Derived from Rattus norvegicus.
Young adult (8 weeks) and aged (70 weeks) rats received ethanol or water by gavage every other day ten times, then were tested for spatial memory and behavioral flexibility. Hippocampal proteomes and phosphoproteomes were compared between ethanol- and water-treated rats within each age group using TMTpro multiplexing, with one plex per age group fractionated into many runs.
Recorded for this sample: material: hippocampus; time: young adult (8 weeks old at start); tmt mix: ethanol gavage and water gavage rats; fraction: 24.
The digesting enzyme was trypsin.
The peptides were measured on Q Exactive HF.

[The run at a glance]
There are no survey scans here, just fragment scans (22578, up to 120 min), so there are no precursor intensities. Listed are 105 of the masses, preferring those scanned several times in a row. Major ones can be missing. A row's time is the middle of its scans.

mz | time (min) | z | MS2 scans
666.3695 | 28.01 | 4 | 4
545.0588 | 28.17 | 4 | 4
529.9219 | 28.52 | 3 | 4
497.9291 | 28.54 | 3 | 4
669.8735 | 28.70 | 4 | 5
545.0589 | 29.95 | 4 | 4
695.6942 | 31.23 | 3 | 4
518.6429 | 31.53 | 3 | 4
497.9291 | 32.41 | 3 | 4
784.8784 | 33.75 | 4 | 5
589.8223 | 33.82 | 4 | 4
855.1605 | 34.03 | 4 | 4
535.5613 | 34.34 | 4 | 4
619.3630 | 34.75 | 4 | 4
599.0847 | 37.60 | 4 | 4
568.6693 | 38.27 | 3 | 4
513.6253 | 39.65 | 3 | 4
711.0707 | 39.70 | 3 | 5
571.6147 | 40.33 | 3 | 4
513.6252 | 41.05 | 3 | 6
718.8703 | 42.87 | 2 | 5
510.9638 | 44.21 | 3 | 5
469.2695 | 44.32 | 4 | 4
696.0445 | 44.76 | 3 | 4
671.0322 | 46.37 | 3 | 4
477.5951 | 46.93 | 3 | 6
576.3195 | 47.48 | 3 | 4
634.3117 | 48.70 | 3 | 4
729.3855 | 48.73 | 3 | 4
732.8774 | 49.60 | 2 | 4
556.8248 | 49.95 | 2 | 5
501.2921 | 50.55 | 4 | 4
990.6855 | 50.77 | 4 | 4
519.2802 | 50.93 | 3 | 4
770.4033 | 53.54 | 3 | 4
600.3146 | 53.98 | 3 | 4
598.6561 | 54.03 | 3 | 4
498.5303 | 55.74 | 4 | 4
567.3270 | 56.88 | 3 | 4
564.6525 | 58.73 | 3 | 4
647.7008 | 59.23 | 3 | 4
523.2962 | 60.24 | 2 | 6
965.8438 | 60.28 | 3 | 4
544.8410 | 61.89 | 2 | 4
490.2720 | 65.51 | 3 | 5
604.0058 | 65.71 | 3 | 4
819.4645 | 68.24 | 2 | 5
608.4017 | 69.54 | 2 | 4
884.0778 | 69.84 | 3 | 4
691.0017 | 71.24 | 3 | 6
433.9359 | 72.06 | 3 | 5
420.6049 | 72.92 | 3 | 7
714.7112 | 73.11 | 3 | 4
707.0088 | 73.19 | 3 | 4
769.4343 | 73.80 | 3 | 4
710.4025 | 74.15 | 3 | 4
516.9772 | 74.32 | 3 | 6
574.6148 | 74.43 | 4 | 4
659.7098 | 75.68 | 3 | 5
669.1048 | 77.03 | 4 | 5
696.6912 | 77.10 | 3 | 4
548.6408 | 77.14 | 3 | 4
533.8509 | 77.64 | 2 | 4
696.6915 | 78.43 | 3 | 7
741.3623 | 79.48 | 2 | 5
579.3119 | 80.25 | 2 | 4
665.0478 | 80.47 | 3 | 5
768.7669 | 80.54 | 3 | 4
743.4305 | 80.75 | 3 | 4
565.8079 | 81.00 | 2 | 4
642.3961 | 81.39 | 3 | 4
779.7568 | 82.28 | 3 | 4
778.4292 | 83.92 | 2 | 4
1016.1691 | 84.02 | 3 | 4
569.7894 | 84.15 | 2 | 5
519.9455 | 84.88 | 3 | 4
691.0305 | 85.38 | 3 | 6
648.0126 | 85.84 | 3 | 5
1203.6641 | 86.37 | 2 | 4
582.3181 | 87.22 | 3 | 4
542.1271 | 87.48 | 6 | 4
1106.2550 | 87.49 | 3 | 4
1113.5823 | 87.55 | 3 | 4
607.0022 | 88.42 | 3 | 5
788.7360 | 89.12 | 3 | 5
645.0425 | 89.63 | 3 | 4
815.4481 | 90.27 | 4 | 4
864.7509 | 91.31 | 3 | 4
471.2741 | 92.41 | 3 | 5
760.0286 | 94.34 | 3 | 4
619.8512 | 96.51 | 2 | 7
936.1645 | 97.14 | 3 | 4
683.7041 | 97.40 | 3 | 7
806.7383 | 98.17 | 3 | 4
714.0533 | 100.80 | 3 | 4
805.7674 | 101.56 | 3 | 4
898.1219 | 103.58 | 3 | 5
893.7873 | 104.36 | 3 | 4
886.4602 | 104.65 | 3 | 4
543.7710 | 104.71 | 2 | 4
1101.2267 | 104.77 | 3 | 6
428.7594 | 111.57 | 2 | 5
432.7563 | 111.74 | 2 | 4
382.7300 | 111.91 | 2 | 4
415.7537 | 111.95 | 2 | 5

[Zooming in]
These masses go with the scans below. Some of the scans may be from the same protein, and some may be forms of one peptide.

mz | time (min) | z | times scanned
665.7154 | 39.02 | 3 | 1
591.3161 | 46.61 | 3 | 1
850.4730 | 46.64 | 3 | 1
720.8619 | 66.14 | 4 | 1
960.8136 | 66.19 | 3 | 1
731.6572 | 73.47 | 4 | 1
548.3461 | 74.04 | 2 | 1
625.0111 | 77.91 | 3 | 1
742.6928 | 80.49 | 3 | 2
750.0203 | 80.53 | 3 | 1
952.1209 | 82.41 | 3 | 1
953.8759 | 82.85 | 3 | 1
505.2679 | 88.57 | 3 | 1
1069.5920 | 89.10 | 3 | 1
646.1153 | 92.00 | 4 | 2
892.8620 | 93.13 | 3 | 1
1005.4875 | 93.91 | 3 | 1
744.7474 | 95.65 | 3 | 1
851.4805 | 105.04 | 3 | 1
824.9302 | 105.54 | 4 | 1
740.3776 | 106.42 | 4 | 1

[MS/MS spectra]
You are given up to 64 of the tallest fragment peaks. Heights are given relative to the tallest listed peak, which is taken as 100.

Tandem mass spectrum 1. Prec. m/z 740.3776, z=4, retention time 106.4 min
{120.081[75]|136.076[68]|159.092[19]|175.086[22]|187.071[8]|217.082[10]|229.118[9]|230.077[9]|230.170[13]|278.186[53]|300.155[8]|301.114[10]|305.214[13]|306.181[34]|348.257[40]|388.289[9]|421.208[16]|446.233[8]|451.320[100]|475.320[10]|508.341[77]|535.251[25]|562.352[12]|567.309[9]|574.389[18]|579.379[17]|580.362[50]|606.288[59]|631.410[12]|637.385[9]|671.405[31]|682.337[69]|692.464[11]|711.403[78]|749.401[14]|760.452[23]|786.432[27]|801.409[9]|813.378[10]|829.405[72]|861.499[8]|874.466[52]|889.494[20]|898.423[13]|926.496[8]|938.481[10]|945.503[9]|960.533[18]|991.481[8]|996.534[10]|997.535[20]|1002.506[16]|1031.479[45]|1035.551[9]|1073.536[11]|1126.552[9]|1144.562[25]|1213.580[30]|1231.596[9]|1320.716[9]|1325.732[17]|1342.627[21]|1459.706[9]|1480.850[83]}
Possible peptides:
- (tmtpro)-DFDFW(ox)LSEVEALLASEDYGK(tmtpro), probable, 90%
Interpreted peaks:
F immonium: 120.081
Y immonium: 136.076
W immonium: 159.092
internal-SE: 217.082
internal-EV: 229.118
internal-VEA: 300.155
intact tag: 305.214
y1: 451.320
y2: 508.341
b2: 567.309
y3: 671.405
b3: 682.337
y4: 786.432
a4: 801.409
b4: 829.405
y6: 1002.506
b5: 1031.479
y7: 1073.536
b6-H2O: 1126.552
b6: 1144.562
b7-H2O: 1213.580
b7: 1231.596
b8-H2O: 1342.627
b9: 1459.706

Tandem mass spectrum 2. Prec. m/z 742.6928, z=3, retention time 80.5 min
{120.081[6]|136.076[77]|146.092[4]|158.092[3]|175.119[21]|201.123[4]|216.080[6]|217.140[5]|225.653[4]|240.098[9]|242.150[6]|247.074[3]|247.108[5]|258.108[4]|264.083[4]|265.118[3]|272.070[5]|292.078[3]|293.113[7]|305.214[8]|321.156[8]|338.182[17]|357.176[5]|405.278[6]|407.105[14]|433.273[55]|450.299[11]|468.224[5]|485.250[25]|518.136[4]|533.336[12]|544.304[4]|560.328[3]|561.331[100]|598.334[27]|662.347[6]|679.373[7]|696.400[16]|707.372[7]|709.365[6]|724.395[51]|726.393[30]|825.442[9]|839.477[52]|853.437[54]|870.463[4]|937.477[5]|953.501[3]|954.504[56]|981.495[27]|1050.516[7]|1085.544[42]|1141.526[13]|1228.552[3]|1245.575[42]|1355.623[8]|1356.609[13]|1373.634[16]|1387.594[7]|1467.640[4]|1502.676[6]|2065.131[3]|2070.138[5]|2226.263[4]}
Possible peptides:
- (tmtpro)-QQYEQC(cam)MDLQLFYR, confident, 99%
Interpreted peaks:
F immonium: 120.081
Y immonium: 136.076
y1-NH3: 158.092
y1: 175.119
internal-EQ-H2O: 240.098
internal-LQ: 242.150
internal-MD: 247.074
internal-EQ: 258.108
internal-C(cam)M-CO: 264.083
internal-YE-CO: 265.118
internal-C(cam)M: 292.078
internal-YE: 293.113
intact tag: 305.214
y2-NH3: 321.156
y2: 338.182
internal-DLQ: 357.176
a1: 405.278
internal-C(cam)MD: 407.105
b1: 433.273
y3-NH3: 468.224
y3: 485.250
a2: 533.336
b2-NH3: 544.304
b2: 561.331
y4: 598.334
a3: 696.400
b3-NH3: 707.372
y5-NH3: 709.365
b3: 724.395
y5: 726.393
a4: 825.442
y6: 839.477
b4: 853.437
y7-NH3: 937.477
a5: 953.501
y7: 954.504
b5: 981.495
y8: 1085.544
b6: 1141.526
y9-NH3: 1228.552
y9: 1245.575
y10-H2O: 1355.623
y10-NH3: 1356.609
y10: 1373.634
b8: 1387.594
y11: 1502.676

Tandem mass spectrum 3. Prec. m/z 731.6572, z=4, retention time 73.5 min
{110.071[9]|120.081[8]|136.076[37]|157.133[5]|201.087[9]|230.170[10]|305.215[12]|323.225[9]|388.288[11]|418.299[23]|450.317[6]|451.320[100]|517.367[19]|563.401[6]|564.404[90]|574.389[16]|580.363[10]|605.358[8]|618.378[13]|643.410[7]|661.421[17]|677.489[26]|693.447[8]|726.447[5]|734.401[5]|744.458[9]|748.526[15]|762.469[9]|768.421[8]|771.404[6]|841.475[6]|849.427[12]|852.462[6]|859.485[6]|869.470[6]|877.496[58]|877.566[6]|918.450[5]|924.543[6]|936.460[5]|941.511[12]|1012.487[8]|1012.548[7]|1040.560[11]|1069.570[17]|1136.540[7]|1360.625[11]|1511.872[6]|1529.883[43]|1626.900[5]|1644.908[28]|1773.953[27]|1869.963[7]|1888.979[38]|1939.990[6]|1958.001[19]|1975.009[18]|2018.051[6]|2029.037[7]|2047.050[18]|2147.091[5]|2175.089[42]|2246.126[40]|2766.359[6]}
Possible peptides:
- (tmtpro)-IVGSTDYGK(tmtpro)DEDSAEALLK(tmtpro), confident, 99%
Interpreted peaks:
Y immonium: 136.076
internal-AE: 201.087
intact tag: 305.215
b1: 418.299
y1: 451.320
b2: 517.367
y2: 564.404
b3: 574.389
internal-GK(tmtpro)D: 605.358
b4-H2O: 643.410
b4: 661.421
y3: 677.489
internal-GK(tmtpro)DE: 734.401
b5-H2O: 744.458
y4: 748.526
b5: 762.469
internal-DYGK(tmtpro): 768.421
b6-H2O: 859.485
b6: 877.496
y5: 877.566
b7: 1040.560
b9-H2O: 1511.872
b9: 1529.883
b10-H2O: 1626.900
b10: 1644.908
b11: 1773.953
b12: 1888.979
b13-H2O: 1958.001
b14-H2O: 2029.037
b14: 2047.050

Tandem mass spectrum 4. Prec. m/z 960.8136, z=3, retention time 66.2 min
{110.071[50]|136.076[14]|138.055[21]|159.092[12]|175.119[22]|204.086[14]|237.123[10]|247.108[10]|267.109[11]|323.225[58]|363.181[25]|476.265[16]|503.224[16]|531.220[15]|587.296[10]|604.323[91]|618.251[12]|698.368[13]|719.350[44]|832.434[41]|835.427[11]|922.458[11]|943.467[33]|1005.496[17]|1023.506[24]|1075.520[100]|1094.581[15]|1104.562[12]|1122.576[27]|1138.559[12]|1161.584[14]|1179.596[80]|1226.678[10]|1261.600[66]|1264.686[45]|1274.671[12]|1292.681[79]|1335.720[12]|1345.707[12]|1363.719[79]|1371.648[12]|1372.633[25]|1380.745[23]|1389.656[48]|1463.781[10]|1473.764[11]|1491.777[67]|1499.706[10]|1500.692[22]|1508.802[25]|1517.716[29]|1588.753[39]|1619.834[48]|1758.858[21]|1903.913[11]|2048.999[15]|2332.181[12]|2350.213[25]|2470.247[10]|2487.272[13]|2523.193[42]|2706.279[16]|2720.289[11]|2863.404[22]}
Possible peptides:
- (tmtpro)-YTEHSTVGLAQQWDQLDQLGMR, confident, 99%
Interpreted peaks:
H immonium: 110.071
Y immonium: 136.076
W immonium: 159.092
y1: 175.119
internal-EH: 267.109
y3: 363.181
y4: 476.265
y5-NH3: 587.296
y5: 604.323
b3: 698.368
y6: 719.350
y7: 832.434
b4: 835.427
b5: 922.458
y8-NH3: 943.467
b6-H2O: 1005.496
b6: 1023.506
y9: 1075.520
a7: 1094.581
b7-H2O: 1104.562
b7: 1122.576
b8-H2O: 1161.584
b8: 1179.596
y10: 1261.600
a9: 1264.686
b9-H2O: 1274.671
b9: 1292.681
a10: 1335.720
b10-H2O: 1345.707
b10: 1363.719
y11-H2O: 1371.648
y11-NH3: 1372.633
y11: 1389.656
a11: 1463.781
b11-H2O: 1473.764
b11: 1491.777
y12-H2O: 1499.706
y12-NH3: 1500.692
y12: 1517.716
y13: 1588.753
b12: 1619.834
y15: 1758.858
b14-NH3: 1903.913
b15: 2048.999

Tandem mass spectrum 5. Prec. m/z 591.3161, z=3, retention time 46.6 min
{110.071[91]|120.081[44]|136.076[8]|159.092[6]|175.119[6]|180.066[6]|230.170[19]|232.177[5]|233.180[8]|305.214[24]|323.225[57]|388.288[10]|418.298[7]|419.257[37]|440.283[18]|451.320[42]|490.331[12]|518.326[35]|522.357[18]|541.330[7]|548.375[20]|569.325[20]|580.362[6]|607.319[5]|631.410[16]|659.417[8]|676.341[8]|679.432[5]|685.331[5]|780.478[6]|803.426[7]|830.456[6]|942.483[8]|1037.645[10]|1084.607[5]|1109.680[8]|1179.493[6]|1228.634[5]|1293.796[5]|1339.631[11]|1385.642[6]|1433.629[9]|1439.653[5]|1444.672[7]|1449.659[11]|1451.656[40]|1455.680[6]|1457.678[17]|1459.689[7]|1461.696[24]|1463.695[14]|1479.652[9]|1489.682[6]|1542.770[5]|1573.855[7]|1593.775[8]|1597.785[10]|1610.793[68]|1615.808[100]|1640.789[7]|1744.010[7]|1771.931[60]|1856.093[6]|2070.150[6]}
Possible peptides: no peptide assigned

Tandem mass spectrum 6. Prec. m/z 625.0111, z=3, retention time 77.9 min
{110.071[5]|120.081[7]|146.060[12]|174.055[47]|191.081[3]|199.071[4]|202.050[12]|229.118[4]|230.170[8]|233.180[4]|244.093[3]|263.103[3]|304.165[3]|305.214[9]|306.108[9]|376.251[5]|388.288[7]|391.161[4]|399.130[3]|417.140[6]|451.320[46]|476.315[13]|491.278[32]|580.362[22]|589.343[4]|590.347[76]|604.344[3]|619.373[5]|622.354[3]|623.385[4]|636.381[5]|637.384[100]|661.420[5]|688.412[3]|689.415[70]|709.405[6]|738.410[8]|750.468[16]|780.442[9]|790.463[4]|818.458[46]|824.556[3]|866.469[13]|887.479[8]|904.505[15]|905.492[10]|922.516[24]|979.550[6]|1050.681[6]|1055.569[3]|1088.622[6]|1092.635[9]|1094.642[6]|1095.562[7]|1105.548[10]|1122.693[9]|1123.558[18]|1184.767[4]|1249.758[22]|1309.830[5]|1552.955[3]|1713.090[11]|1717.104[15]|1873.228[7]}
Possible peptides:
- (tmtpro)-ADVVESW(diox)IGEK(tmtpro), probable, 90%
Interpreted peaks:
internal-VE: 229.118
intact tag: 305.214
internal-SW(diox): 306.108
b1: 376.251
y1: 451.320
b2: 491.278
y2: 580.362
b3: 590.347
y3-H2O: 619.373
y3: 637.384
a4: 661.420
b4: 689.415
y4: 750.468
a5: 790.463
b5: 818.458
b6-H2O: 887.479
b6: 905.492
y6: 1055.569
a7: 1095.562
b7-H2O: 1105.548
b7: 1123.558

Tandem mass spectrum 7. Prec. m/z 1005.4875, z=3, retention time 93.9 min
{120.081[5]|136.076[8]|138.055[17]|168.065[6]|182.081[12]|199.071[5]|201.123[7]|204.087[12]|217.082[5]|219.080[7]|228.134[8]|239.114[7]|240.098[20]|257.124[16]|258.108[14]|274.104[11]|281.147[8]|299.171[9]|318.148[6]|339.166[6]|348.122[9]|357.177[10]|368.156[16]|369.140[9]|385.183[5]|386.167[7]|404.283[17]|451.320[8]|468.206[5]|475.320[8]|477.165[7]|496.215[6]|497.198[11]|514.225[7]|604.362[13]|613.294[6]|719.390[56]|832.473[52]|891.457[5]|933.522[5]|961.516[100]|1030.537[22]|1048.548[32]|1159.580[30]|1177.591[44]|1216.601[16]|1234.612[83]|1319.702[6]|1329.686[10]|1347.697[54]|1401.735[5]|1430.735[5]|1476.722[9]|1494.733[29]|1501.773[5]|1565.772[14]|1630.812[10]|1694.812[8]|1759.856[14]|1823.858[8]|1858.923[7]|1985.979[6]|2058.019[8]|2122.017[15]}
Possible peptides:
- (tmtpro)-VAEDLESEGLM(ox)AEEVQAVQQQEVY, confident, 99%
Interpreted peaks:
Y immonium: 136.076
y1: 182.081
internal-ES-H2O: 199.071
internal-ES: 217.082
internal-M(ox)A: 219.080
internal-VQ: 228.134
internal-QE-H2O: 240.098
internal-QQ: 257.124
internal-QE: 258.108
internal-SEG: 274.104
y2: 281.147
internal-VQA: 299.171
internal-GLM(ox): 318.148
internal-EVQ-H2O: 339.166
internal-M(ox)AE: 348.122
internal-EVQ: 357.177
internal-QQE-H2O: 368.156
internal-QQQ: 385.183
internal-QQE: 386.167
b1: 404.283
b2: 475.320
internal-M(ox)AEE: 477.165
internal-QQQE: 514.225
b3: 604.362
b4: 719.390
b5: 832.473
a6: 933.522
b6: 961.516
b7-H2O: 1030.537
b7: 1048.548
b8-H2O: 1159.580
b8: 1177.591
b9-H2O: 1216.601
b9: 1234.612
a10: 1319.702
b10-H2O: 1329.686
b10: 1347.697
b11-CH4SO: 1430.735
b11-H2O: 1476.722
b11: 1494.733
b12-CH4SO: 1501.773
b12: 1565.772
b13-CH4SO: 1630.812
b13: 1694.812
b14-CH4SO: 1759.856
b14: 1823.858
b15-CH4SO: 1858.923
b17-CH4SO: 2058.019
b17: 2122.017

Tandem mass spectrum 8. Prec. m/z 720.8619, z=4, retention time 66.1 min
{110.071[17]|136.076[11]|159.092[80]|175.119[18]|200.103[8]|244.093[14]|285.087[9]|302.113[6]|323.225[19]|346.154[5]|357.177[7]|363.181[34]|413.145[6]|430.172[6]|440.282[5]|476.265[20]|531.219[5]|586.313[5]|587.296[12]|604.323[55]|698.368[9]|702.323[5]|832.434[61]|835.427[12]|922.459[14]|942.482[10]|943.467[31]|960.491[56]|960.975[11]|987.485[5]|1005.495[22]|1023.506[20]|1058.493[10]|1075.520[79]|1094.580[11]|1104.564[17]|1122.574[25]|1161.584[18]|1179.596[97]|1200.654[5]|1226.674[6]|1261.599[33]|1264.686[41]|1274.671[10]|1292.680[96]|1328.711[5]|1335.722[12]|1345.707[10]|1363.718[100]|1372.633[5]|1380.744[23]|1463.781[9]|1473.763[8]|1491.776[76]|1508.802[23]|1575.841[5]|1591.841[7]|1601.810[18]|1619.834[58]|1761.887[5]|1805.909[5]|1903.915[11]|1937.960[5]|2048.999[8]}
Same neutral mass as scan 4, at another charge and at about the same time. The peaks in common include scan 4's b15, y1, y3, y4, y5, y7, y9 and y10.
Possible peptides:
- (tmtpro)-YTEHSTVGLAQQWDQLDQLGMR, confident, 99%
Interpreted peaks:
H immonium: 110.071
Y immonium: 136.076
W immonium: 159.092
y1: 175.119
internal-AQ: 200.103
internal-DQ: 244.093
internal-WD: 302.113
y3-NH3: 346.154
internal-DQL: 357.177
y3: 363.181
internal-QWD: 430.172
a1: 440.282
y4: 476.265
y5-NH3: 587.296
y5: 604.323
b3: 698.368
y6-NH3: 702.323
y7: 832.434
b4: 835.427
b5: 922.459
y8-H2O: 942.482
y8-NH3: 943.467
y8: 960.491
b14^2+: 960.975
b6-H2O: 1005.495
b6: 1023.506
y9-NH3: 1058.493
y9: 1075.520
a7: 1094.580
b7-H2O: 1104.564
b7: 1122.574
b8-H2O: 1161.584
b8: 1179.596
y10: 1261.599
a9: 1264.686
b9-H2O: 1274.671
b9: 1292.680
a10: 1335.722
b10-H2O: 1345.707
b10: 1363.718
y11-NH3: 1372.633
a11: 1463.781
b11-H2O: 1473.763
b11: 1491.776
a12: 1591.841
b12-H2O: 1601.810
b12: 1619.834
b13: 1805.909
b14-NH3: 1903.915
b15: 2048.999

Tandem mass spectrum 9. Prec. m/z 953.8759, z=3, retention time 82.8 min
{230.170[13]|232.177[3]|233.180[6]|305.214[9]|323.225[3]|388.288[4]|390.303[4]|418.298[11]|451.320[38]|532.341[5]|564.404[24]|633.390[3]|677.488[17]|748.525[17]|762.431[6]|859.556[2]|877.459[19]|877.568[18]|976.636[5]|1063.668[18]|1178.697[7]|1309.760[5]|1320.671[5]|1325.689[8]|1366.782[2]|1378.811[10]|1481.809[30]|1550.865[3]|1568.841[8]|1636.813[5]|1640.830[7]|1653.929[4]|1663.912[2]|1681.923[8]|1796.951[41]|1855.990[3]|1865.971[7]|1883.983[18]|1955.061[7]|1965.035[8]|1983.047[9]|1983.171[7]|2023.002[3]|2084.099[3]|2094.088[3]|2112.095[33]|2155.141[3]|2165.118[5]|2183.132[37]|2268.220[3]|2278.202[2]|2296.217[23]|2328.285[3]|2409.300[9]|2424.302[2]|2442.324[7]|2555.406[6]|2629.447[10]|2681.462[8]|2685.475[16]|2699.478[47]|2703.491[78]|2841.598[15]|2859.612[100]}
Possible peptides:
- (tmtpro)-LNTEDK(tmtpro)GDSLDSVEALIK(tmtpro), confident, 99%
Interpreted peaks:
intact tag: 305.214
a1: 390.303
b1: 418.298
y1: 451.320
b2: 532.341
y2: 564.404
b3: 633.390
y3: 677.488
y4: 748.525
b4: 762.431
y5-H2O: 859.556
b5: 877.459
y5: 877.568
y6: 976.636
y7: 1063.668
y8: 1178.697
b6: 1309.760
b7: 1366.782
y10: 1378.811
b8: 1481.809
y12: 1550.865
b9: 1568.841
a10: 1653.929
b10-H2O: 1663.912
b10: 1681.923
b11: 1796.951
a12: 1855.990
b12-H2O: 1865.971
b12: 1883.983
a13: 1955.061
b13-H2O: 1965.035
b13: 1983.047
y13: 1983.171
a14: 2084.099
b14-H2O: 2094.088
b14: 2112.095
a15: 2155.141
b15-H2O: 2165.118
b15: 2183.132
a16: 2268.220
b16-H2O: 2278.202
b16: 2296.217
y16: 2328.285
b17: 2409.300
y17-H2O: 2424.302
y17: 2442.324
parent: 2859.612

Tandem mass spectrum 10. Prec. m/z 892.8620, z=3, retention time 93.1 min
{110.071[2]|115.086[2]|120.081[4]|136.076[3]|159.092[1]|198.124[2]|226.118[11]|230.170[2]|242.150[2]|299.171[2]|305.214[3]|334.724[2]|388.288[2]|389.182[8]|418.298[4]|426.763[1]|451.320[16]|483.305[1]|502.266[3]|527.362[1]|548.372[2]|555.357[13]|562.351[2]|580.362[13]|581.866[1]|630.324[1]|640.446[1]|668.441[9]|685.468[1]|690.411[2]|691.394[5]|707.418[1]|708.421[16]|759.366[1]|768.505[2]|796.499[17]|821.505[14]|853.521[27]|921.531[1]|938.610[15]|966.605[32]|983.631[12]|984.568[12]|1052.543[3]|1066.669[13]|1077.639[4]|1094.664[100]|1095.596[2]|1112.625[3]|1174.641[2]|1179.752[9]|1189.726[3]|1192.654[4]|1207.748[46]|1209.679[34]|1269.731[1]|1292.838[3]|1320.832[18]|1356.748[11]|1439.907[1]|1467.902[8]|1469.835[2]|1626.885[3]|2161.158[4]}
Possible peptides:
- (tmtpro)-LHLQGLQIIFPQYLQEK(tmtpro), confident, 99%
Interpreted peaks:
H immonium: 110.071
F immonium: 120.081
Y immonium: 136.076
internal-PQ-CO: 198.124
internal-PQ: 226.118
internal-LQ: 242.150
internal-LQG: 299.171
intact tag: 305.214
b3^2+: 334.724
internal-PQY: 389.182
b1: 418.298
y1: 451.320
internal-PQYL: 502.266
a2: 527.362
b2: 555.357
y2-H2O: 562.351
y2: 580.362
internal-PQYLQ: 630.324
a3: 640.446
b3: 668.441
y3-H2O: 690.411
y3-NH3: 691.394
y3: 708.421
internal-PQYLQE: 759.366
a4: 768.505
b4: 796.499
y4: 821.505
b5: 853.521
a6: 938.610
b6: 966.605
y5: 984.568
a7: 1066.669
b7-NH3: 1077.639
b7: 1094.664
y6-NH3: 1095.596
y6: 1112.625
a8: 1179.752
y7-NH3: 1192.654
b8: 1207.748
y7: 1209.679
a9: 1292.838
b9: 1320.832
y8: 1356.748
a10: 1439.907
b10: 1467.902
y9: 1469.835

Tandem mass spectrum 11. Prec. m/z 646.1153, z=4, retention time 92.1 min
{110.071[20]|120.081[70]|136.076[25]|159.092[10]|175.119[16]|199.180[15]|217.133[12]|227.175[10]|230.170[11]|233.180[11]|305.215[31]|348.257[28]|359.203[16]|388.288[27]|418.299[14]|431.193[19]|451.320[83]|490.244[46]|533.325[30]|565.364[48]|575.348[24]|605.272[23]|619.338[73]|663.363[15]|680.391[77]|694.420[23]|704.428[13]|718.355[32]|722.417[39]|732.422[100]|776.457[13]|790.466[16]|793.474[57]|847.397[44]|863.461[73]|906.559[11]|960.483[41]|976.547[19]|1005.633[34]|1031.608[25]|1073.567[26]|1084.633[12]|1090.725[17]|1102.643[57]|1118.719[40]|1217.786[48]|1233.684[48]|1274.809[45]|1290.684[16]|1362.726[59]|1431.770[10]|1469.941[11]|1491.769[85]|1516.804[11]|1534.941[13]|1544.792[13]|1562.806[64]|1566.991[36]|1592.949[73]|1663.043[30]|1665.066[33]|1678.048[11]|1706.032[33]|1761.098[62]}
Possible peptides:
- K(tmtpro)IEDLGAAMEEALILDNK(tmtpro), probable, 85%
- (tmtpro)-KIEDLGAAMEEALILDNK(tmtpro), unlikely, 15%
Interpreted peaks (first sequence):
intact tag: 305.215
y1: 451.320
y2: 565.364
y3-NH3: 663.363
y3: 680.391
b4: 790.466
y4: 793.474
y5: 906.559
b7: 1031.608
b8-H2O: 1084.633
b8: 1102.643
b9: 1233.684
b10: 1362.726
b11: 1491.769
b12-H2O: 1544.792
b12: 1562.806

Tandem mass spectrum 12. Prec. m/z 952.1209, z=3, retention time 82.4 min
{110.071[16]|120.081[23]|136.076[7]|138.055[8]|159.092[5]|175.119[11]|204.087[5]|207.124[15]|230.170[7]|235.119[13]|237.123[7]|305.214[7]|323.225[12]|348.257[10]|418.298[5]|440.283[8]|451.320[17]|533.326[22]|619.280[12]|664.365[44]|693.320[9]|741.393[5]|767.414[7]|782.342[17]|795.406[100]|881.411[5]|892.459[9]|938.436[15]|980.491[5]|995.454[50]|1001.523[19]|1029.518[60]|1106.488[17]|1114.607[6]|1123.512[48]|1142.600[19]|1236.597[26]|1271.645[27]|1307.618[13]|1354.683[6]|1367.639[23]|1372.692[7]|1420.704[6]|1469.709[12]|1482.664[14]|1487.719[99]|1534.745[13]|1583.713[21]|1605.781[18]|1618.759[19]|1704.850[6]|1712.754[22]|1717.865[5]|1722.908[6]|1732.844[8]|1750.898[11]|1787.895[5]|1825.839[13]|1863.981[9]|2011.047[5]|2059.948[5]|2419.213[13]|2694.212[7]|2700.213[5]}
Possible peptides:
- (tmtpro)-LDMMPHLETDMIQGGVYGSGGGER, confident, 99%
Interpreted peaks:
H immonium: 110.071
Y immonium: 136.076
y1: 175.119
internal-PH-CO: 207.124
internal-PH: 235.119
intact tag: 305.214
b1: 418.298
b2: 533.326
y7: 619.280
b3: 664.365
internal-PHLETD: 693.320
a4: 767.414
y8: 782.342
b4: 795.406
y9: 881.411
b5: 892.459
y10: 938.436
y11: 995.454
a6: 1001.523
b6: 1029.518
y12-NH3: 1106.488
a7: 1114.607
y12: 1123.512
b7: 1142.600
y13: 1236.597
b8: 1271.645
b9-H2O: 1354.683
y14: 1367.639
b9: 1372.692
b10-H2O: 1469.709
y15: 1482.664
b10: 1487.719
y16: 1583.713
b11: 1618.759
y17: 1712.754
y18: 1825.839
y20: 2059.948

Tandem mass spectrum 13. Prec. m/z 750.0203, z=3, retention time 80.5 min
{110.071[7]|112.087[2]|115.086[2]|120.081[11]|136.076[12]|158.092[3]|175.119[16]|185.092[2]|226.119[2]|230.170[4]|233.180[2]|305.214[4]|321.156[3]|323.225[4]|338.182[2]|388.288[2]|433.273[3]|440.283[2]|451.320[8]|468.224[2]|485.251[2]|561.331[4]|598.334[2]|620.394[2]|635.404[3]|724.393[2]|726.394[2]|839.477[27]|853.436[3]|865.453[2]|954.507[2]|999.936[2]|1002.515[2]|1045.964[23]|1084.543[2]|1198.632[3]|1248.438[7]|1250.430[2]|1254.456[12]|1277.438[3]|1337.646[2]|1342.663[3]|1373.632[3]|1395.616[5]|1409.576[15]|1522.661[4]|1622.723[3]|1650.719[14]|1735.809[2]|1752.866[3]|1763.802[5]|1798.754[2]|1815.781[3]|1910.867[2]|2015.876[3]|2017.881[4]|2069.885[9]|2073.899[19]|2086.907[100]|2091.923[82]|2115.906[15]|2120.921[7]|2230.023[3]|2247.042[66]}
Relative to scan 2, this peptide measures about 21.98 Da heavier. Recurring here: that scan's b3, b4, y1, y2, y3, y4, y5 and y6. Shifted by that mass: scan 2's b8 to 1409.576, y10 to 1395.616.
Possible peptides:
- (tmtpro)-QQYEQC(cam)MDLQLFYR + a sodium ion in place of a proton (+21.982 Da) (site open), probable, 90%
Interpreted peaks:
R-NH3 immonium: 112.087
F immonium: 120.081
Y immonium: 136.076
y1-NH3: 158.092
y1: 175.119
intact tag: 305.214
y2-NH3: 321.156
y2: 338.182
b1: 433.273
y3-NH3: 468.224
y3: 485.251
b2: 561.331
y4: 598.334
b3: 724.393
y5: 726.394
y6: 839.477
b4: 853.436
y10: 1395.616
b8: 1409.576
b9: 1522.661
a10: 1622.723
b10: 1650.719
a11: 1735.809
b11: 1763.802
y13-NH3: 1798.754
y13: 1815.781
b12: 1910.867

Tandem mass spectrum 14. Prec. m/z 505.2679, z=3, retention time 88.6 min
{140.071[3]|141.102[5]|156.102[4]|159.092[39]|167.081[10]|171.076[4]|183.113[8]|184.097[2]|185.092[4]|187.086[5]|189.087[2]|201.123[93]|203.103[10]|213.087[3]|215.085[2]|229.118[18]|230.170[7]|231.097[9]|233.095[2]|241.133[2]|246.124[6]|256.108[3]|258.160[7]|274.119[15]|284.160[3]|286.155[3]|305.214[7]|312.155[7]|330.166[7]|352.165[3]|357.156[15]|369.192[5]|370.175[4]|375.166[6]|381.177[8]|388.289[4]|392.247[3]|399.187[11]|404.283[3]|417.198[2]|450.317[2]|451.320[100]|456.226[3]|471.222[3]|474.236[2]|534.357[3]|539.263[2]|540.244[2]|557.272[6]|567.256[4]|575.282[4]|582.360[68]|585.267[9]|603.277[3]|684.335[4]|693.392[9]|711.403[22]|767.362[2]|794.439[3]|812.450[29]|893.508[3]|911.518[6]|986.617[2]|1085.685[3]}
Possible peptides:
- DLTSWVTEMK(tmtpro), confident, 99%
Interpreted peaks:
W immonium: 159.092
internal-TS-H2O: 171.076
internal-TS: 189.087
a2: 201.123
internal-TE-CO: 203.103
internal-TE-H2O: 213.087
b2: 229.118
internal-TE: 231.097
internal-SW-CO: 246.124
internal-SW-H2O: 256.108
internal-WV-CO: 258.160
internal-SW: 274.119
internal-WV: 286.155
intact tag: 305.214
b3-H2O: 312.155
b3: 330.166
internal-TSW-H2O: 357.156
internal-TSW: 375.166
b4-H2O: 399.187
b4: 417.198
y1: 451.320
internal-TSWV: 474.236
a5: 575.282
y2: 582.360
b5-H2O: 585.267
b5: 603.277
b6-H2O: 684.335
y3-H2O: 693.392
y3: 711.403
y4-H2O: 794.439
y4: 812.450
y5-H2O: 893.508
y5: 911.518

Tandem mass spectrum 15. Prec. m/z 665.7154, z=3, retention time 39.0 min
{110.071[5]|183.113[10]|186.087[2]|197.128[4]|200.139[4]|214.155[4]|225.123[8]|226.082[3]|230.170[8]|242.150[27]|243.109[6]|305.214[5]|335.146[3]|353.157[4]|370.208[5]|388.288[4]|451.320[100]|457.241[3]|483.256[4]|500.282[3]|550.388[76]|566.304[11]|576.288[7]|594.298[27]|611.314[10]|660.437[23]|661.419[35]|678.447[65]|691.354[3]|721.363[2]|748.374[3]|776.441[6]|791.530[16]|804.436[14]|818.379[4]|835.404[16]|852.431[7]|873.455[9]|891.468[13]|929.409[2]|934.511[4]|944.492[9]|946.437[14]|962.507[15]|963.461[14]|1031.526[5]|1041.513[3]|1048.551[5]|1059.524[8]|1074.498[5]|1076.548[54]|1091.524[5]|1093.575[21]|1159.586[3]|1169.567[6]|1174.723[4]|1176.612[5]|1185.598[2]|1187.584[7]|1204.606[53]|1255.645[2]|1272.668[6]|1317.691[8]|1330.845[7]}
Possible peptides:
- LQQSHPLSANQIQVK(tmtpro), confident, 99%
Interpreted peaks:
H immonium: 110.071
internal-AN: 186.087
a2: 214.155
b2-NH3: 225.123
b2: 242.150
internal-NQ: 243.109
intact tag: 305.214
internal-QSH-H2O: 335.146
internal-QSH: 353.157
b3: 370.208
y1: 451.320
b4: 457.241
internal-PLSAN: 483.256
y2: 550.388
a5: 566.304
b5-H2O: 576.288
b5: 594.298
internal-PLSANQ: 611.314
y3-H2O: 660.437
y3-NH3: 661.419
y3: 678.447
b6: 691.354
a7: 776.441
y4: 791.530
b7: 804.436
b8-H2O: 873.455
b8: 891.468
a9: 934.511
b9-H2O: 944.492
b9: 962.507
a10: 1048.551
b10-NH3: 1059.524
b10: 1076.548
a11: 1176.612
b11-NH3: 1187.584
b11: 1204.606
b12: 1317.691

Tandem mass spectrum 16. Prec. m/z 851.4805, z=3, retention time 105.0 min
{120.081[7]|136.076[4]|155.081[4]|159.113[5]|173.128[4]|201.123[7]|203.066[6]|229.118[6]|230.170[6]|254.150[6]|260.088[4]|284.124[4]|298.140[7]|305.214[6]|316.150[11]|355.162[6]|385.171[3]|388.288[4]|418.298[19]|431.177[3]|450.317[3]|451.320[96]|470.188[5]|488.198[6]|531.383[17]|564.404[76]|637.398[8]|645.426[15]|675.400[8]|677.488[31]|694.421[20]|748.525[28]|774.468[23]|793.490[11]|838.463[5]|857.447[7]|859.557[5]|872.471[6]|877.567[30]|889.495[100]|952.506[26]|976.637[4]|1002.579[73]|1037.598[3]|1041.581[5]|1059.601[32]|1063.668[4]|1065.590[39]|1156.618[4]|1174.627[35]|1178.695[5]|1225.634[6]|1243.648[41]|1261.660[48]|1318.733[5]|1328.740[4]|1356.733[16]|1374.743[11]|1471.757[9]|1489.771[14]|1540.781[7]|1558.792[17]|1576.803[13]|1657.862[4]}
Possible peptides:
- (tmtpro)-LLNEDLGDSLDSVEALLK(tmtpro), confident, 99%
Interpreted peaks:
internal-SL-CO: 173.128
internal-SL: 201.123
internal-DS: 203.066
internal-DL: 229.118
internal-GDS: 260.088
internal-DSL-H2O: 298.140
intact tag: 305.214
internal-DSL: 316.150
b1: 418.298
internal-DSLD: 431.177
y1: 451.320
b2: 531.383
y2: 564.404
b3: 645.426
y3: 677.488
y4: 748.525
b4: 774.468
y5-H2O: 859.557
b5-NH3: 872.471
y5: 877.567
b5: 889.495
y6: 976.637
b6: 1002.579
b7-H2O: 1041.581
b7: 1059.601
y7: 1063.668
b8-H2O: 1156.618
b8: 1174.627
y8: 1178.695
b9-H2O: 1243.648
b9: 1261.660
b10-H2O: 1356.733
b10: 1374.743
b11-H2O: 1471.757
b11: 1489.771
b12-H2O: 1558.792
b12: 1576.803
b13-H2O: 1657.862

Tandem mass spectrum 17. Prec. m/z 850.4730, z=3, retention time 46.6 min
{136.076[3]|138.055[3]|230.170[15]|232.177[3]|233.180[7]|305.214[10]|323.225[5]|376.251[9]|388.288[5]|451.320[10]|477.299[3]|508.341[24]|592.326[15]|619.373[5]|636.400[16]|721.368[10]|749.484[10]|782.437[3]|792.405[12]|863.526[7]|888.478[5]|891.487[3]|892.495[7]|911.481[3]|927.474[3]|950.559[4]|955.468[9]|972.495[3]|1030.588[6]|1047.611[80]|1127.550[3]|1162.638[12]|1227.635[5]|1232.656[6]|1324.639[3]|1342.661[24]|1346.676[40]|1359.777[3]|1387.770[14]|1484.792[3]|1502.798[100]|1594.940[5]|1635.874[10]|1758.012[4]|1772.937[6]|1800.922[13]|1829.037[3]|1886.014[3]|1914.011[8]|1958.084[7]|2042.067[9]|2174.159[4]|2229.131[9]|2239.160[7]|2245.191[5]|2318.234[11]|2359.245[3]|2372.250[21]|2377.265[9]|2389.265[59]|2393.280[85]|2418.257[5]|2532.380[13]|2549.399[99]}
Possible peptides:
- (tmtpro)-ATDEAYK(tmtpro)DPSNLQGK(tmtpro), confident, 99%
Interpreted peaks:
Y immonium: 136.076
intact tag: 305.214
b1: 376.251
y1: 451.320
b2: 477.299
y2: 508.341
b3: 592.326
y3-NH3: 619.373
y3: 636.400
b4: 721.368
y4: 749.484
internal-AYK(tmtpro)D: 782.437
b5: 792.405
y5: 863.526
a6: 927.474
y6: 950.559
b6: 955.468
y7-NH3: 1030.588
y7: 1047.611
y8: 1162.638
a7: 1359.777
b7: 1387.770
b8-H2O: 1484.792
b8: 1502.798
y9: 1594.940
y10: 1758.012
a11: 1772.937
b11: 1800.922
y11: 1829.037
a12: 1886.014
b12: 1914.011
y12: 1958.084
b13: 2042.067
y14: 2174.159
parent: 2549.399

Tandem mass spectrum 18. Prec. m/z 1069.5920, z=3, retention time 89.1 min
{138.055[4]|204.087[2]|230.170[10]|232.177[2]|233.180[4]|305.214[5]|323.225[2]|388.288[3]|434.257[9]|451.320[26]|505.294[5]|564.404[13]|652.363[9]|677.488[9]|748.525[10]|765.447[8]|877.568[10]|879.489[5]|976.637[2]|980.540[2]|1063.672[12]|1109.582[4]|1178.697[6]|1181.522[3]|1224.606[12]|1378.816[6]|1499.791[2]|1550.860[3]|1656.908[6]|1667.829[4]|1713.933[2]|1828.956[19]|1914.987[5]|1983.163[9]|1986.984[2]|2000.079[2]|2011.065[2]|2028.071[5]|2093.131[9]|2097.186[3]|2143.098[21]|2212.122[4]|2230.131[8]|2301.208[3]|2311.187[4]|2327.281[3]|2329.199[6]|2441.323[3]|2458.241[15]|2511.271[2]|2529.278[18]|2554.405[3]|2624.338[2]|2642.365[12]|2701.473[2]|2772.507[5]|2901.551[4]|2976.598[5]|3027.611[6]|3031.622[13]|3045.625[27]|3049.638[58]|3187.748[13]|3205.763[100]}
Compared with scan 9, this peptide measures about 347.15 Da heavier. The peaks in common include scan 9's y4, y5, y6, y7, y8, y10, y12 and y13. Moved by the same mass: that scan's b1 to 765.447 (b4 here), b2 to 879.489 (b5 here), b3 to 980.540 (b6 here), b4 to 1109.582 (b7 here), b5 to 1224.606 (b8 here).
Possible peptides:
- (tmtpro)-EAFLNTEDK(tmtpro)GDSLDSVEALIK(tmtpro), confident, 99%
Interpreted peaks:
intact tag: 305.214
b1: 434.257
y1: 451.320
b2: 505.294
y2: 564.404
b3: 652.363
y3: 677.488
y4: 748.525
b4: 765.447
y5: 877.568
b5: 879.489
y6: 976.637
b6: 980.540
y7: 1063.672
b7: 1109.582
y8: 1178.697
b8: 1224.606
y10: 1378.816
y12: 1550.860
b9: 1656.908
b10: 1713.933
b11: 1828.956
y13: 1983.163
b13-H2O: 2011.065

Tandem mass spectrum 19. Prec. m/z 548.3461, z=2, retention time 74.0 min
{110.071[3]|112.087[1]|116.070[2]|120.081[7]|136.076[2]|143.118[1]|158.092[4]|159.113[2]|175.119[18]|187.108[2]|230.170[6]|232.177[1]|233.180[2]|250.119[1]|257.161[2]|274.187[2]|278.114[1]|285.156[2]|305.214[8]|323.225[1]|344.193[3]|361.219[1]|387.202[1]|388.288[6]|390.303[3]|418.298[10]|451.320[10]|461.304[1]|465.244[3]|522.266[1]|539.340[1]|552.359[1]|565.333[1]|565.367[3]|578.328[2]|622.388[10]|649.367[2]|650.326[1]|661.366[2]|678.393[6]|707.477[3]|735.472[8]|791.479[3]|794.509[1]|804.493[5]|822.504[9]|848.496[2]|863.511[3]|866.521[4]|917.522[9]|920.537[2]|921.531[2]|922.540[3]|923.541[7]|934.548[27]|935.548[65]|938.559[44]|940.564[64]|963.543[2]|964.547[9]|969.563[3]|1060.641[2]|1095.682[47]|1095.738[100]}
Possible peptides:
- (tmtpro)-LFGLSVR, confident, 99%
Interpreted peaks:
R-NH3 immonium: 112.087
F immonium: 120.081
y1-NH3: 158.092
y1: 175.119
y2-NH3: 257.161
y2: 274.187
intact tag: 305.214
y3-NH3: 344.193
y3: 361.219
a1: 390.303
b1: 418.298
parent-H2O^2+: 539.340
b2: 565.367
b3: 622.388
y6-NH3: 661.366
y6: 678.393
a4: 707.477
b4: 735.472
a5: 794.509
b5-H2O: 804.493
b5: 822.504
parent: 1095.682

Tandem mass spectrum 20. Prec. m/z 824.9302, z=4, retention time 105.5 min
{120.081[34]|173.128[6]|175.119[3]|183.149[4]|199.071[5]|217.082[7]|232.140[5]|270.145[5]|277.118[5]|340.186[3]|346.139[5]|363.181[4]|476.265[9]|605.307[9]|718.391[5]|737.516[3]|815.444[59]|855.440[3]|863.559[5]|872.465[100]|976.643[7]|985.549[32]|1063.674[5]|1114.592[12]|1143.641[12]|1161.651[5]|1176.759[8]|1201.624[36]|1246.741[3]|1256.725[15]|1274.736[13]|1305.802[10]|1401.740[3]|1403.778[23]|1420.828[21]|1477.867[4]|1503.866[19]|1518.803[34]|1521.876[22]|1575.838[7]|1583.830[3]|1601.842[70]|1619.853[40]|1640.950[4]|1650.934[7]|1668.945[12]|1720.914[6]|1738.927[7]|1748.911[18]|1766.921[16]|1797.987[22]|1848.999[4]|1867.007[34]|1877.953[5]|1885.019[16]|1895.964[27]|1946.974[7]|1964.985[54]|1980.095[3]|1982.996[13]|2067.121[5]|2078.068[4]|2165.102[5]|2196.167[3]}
Possible peptides:
- (tmtpro)-K(tmtpro)GS(ph)LSIEDTFESISELGPLELMGR, confident, 98%
Interpreted peaks:
F immonium: 120.081
y1: 175.119
internal-DT-H2O: 199.071
internal-DT: 217.082
y2: 232.140
internal-FE: 277.118
internal-PLE: 340.186
y3: 363.181
y4: 476.265
y5: 605.307
y6: 718.391
b1: 737.516
y7: 815.444
y8-NH3: 855.440
b3-H3PO4: 863.559
y8: 872.465
b4-H3PO4: 976.643
y9: 985.549
b5-H3PO4: 1063.674
y10: 1114.592
b5-H2O: 1143.641
b5: 1161.651
b6-H3PO4: 1176.759
y11: 1201.624
a6: 1246.741
b6-H2O: 1256.725
b6: 1274.736
b7-H3PO4: 1305.802
y13: 1401.740
b7: 1403.778
b8-H3PO4: 1420.828
b8: 1518.803
b9-H3PO4: 1521.876
b9-H2O: 1601.842
b9: 1619.853
b10-H3PO4: 1668.945
a10: 1738.927
b10-H2O: 1748.911
b10: 1766.921
b11-H3PO4: 1797.987
b11-H2O: 1877.953
b12-H3PO4: 1885.019
b11: 1895.964
b12-H2O: 1964.985
b12: 1982.996
b13-H2O: 2078.068
b14-H2O: 2165.102

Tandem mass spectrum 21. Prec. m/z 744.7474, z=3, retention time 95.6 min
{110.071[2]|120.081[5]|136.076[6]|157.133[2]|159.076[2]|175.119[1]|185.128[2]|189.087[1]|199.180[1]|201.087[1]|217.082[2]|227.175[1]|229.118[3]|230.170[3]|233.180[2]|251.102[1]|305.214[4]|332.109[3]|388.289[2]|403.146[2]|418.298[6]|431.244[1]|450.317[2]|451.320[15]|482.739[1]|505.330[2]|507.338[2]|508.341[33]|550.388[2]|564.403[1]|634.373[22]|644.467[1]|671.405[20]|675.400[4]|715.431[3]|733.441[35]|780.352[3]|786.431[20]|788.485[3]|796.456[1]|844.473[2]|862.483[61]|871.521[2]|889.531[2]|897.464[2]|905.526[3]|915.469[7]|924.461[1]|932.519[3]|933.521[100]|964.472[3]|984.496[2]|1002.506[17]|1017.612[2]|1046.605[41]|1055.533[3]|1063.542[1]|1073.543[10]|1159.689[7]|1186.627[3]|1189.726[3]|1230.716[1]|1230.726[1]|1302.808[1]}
Against scan 1, this peptide measures about 726.26 Da lighter. The peaks in common include scan 1's y1, y2, y3, y4, y6 and y7. Moved by the same mass: that scan's b6 to 418.298 (b1 here), b7 to 505.330 (b2 here), b9 to 733.441 (b4 here).
Possible peptides:
- (tmtpro)-LSEVEALLASEDYGK(tmtpro), confident, 99%
Interpreted peaks:
Y immonium: 136.076
internal-AL-CO: 157.133
internal-AS: 159.076
internal-AL: 185.128
internal-SE-CO: 189.087
internal-LL-CO: 199.180
internal-EA: 201.087
internal-SE: 217.082
internal-LL: 227.175
internal-EV: 229.118
intact tag: 305.214
internal-SED: 332.109
internal-ASED: 403.146
b1: 418.298
y1: 451.320
b2: 505.330
y2: 508.341
b3: 634.373
y3: 671.405
b4-H2O: 715.431
b4: 733.441
y4: 786.431
b5-H2O: 844.473
b5: 862.483
y5-H2O: 897.464
a6: 905.526
y5: 915.469
b6: 933.521
y6-H2O: 984.496
y6: 1002.506
b7: 1046.605
y7-H2O: 1055.533
y7: 1073.543
b8: 1159.689
y8: 1186.627
b9: 1230.726

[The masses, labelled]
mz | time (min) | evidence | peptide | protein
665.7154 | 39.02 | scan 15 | LQQSHPLSANQIQVK(tmtpro) | Sptan1
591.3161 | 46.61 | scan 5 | unknown | -
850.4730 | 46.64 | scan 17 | (tmtpro)-ATDEAYK(tmtpro)DPSNLQGK(tmtpro) | Sptan1
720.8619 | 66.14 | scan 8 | (tmtpro)-YTEHSTVGLAQQWDQLDQLGMR | Sptan1
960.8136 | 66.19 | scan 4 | (tmtpro)-YTEHSTVGLAQQWDQLDQLGMR | Sptan1
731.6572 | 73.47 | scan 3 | (tmtpro)-IVGSTDYGK(tmtpro)DEDSAEALLK(tmtpro) | Sptan1
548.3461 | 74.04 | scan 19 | (tmtpro)-LFGLSVR | Brinp1
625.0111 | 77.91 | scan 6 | (tmtpro)-ADVVESW(diox)IGEK(tmtpro) | Sptan1
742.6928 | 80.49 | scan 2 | (tmtpro)-QQYEQC(cam)MDLQLFYR | Sptan1
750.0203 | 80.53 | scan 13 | (tmtpro)-QQYEQC(cam)MDLQLFYR + a sodium ion in place of a proton (+21.982 Da) (site open) | Sptan1
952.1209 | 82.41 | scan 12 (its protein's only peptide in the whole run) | (tmtpro)-LDMMPHLETDMIQGGVYGSGGGER | Akap8l (rests on one peptide)
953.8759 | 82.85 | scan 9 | (tmtpro)-LNTEDK(tmtpro)GDSLDSVEALIK(tmtpro) | Sptan1
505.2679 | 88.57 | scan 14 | DLTSWVTEMK(tmtpro) | Sptan1
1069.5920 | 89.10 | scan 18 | (tmtpro)-EAFLNTEDK(tmtpro)GDSLDSVEALIK(tmtpro) | Sptan1
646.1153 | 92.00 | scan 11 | K(tmtpro)IEDLGAAMEEALILDNK(tmtpro) (site uncertain) | Sptan1
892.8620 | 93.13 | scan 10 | (tmtpro)-LHLQGLQIIFPQYLQEK(tmtpro) | Brinp1
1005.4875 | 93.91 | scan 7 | (tmtpro)-VAEDLESEGLM(ox)AEEVQAVQQQEVY | Sptan1
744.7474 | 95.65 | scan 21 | (tmtpro)-LSEVEALLASEDYGK(tmtpro) | Sptan1
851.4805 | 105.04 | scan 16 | (tmtpro)-LLNEDLGDSLDSVEALLK(tmtpro) | Sptan1
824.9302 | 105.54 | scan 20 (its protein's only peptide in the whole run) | (tmtpro)-K(tmtpro)GS(ph)LSIEDTFESISELGPLELMGR | Syt12 (rests on one peptide)
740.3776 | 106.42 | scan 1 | (tmtpro)-DFDFW(ox)LSEVEALLASEDYGK(tmtpro) | Sptan1

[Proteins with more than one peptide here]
- Scans 1, 2, 3, 4, 6, 7, 8, 9, 11, 13, 14, 15, 16, 17, 18 and 21: 14 peptides of Spectrin alpha chain, non-erythrocytic 1 (Sptan1, P16086). These scans cover residues 321-335, 372-381, 461-474, 490-507, 596-610, 912-930, 1153-1176, 1465-1485, 1669-1688, 1985-1995 and 2264-2303 of its 2472 residues.
- Scans 10 and 19: 2 peptides of BMP/retinoic acid-inducible neural-specific protein 1 (Brinp1, Q925T8). These scans cover residues 225-241 and 363-369 of its 760 residues.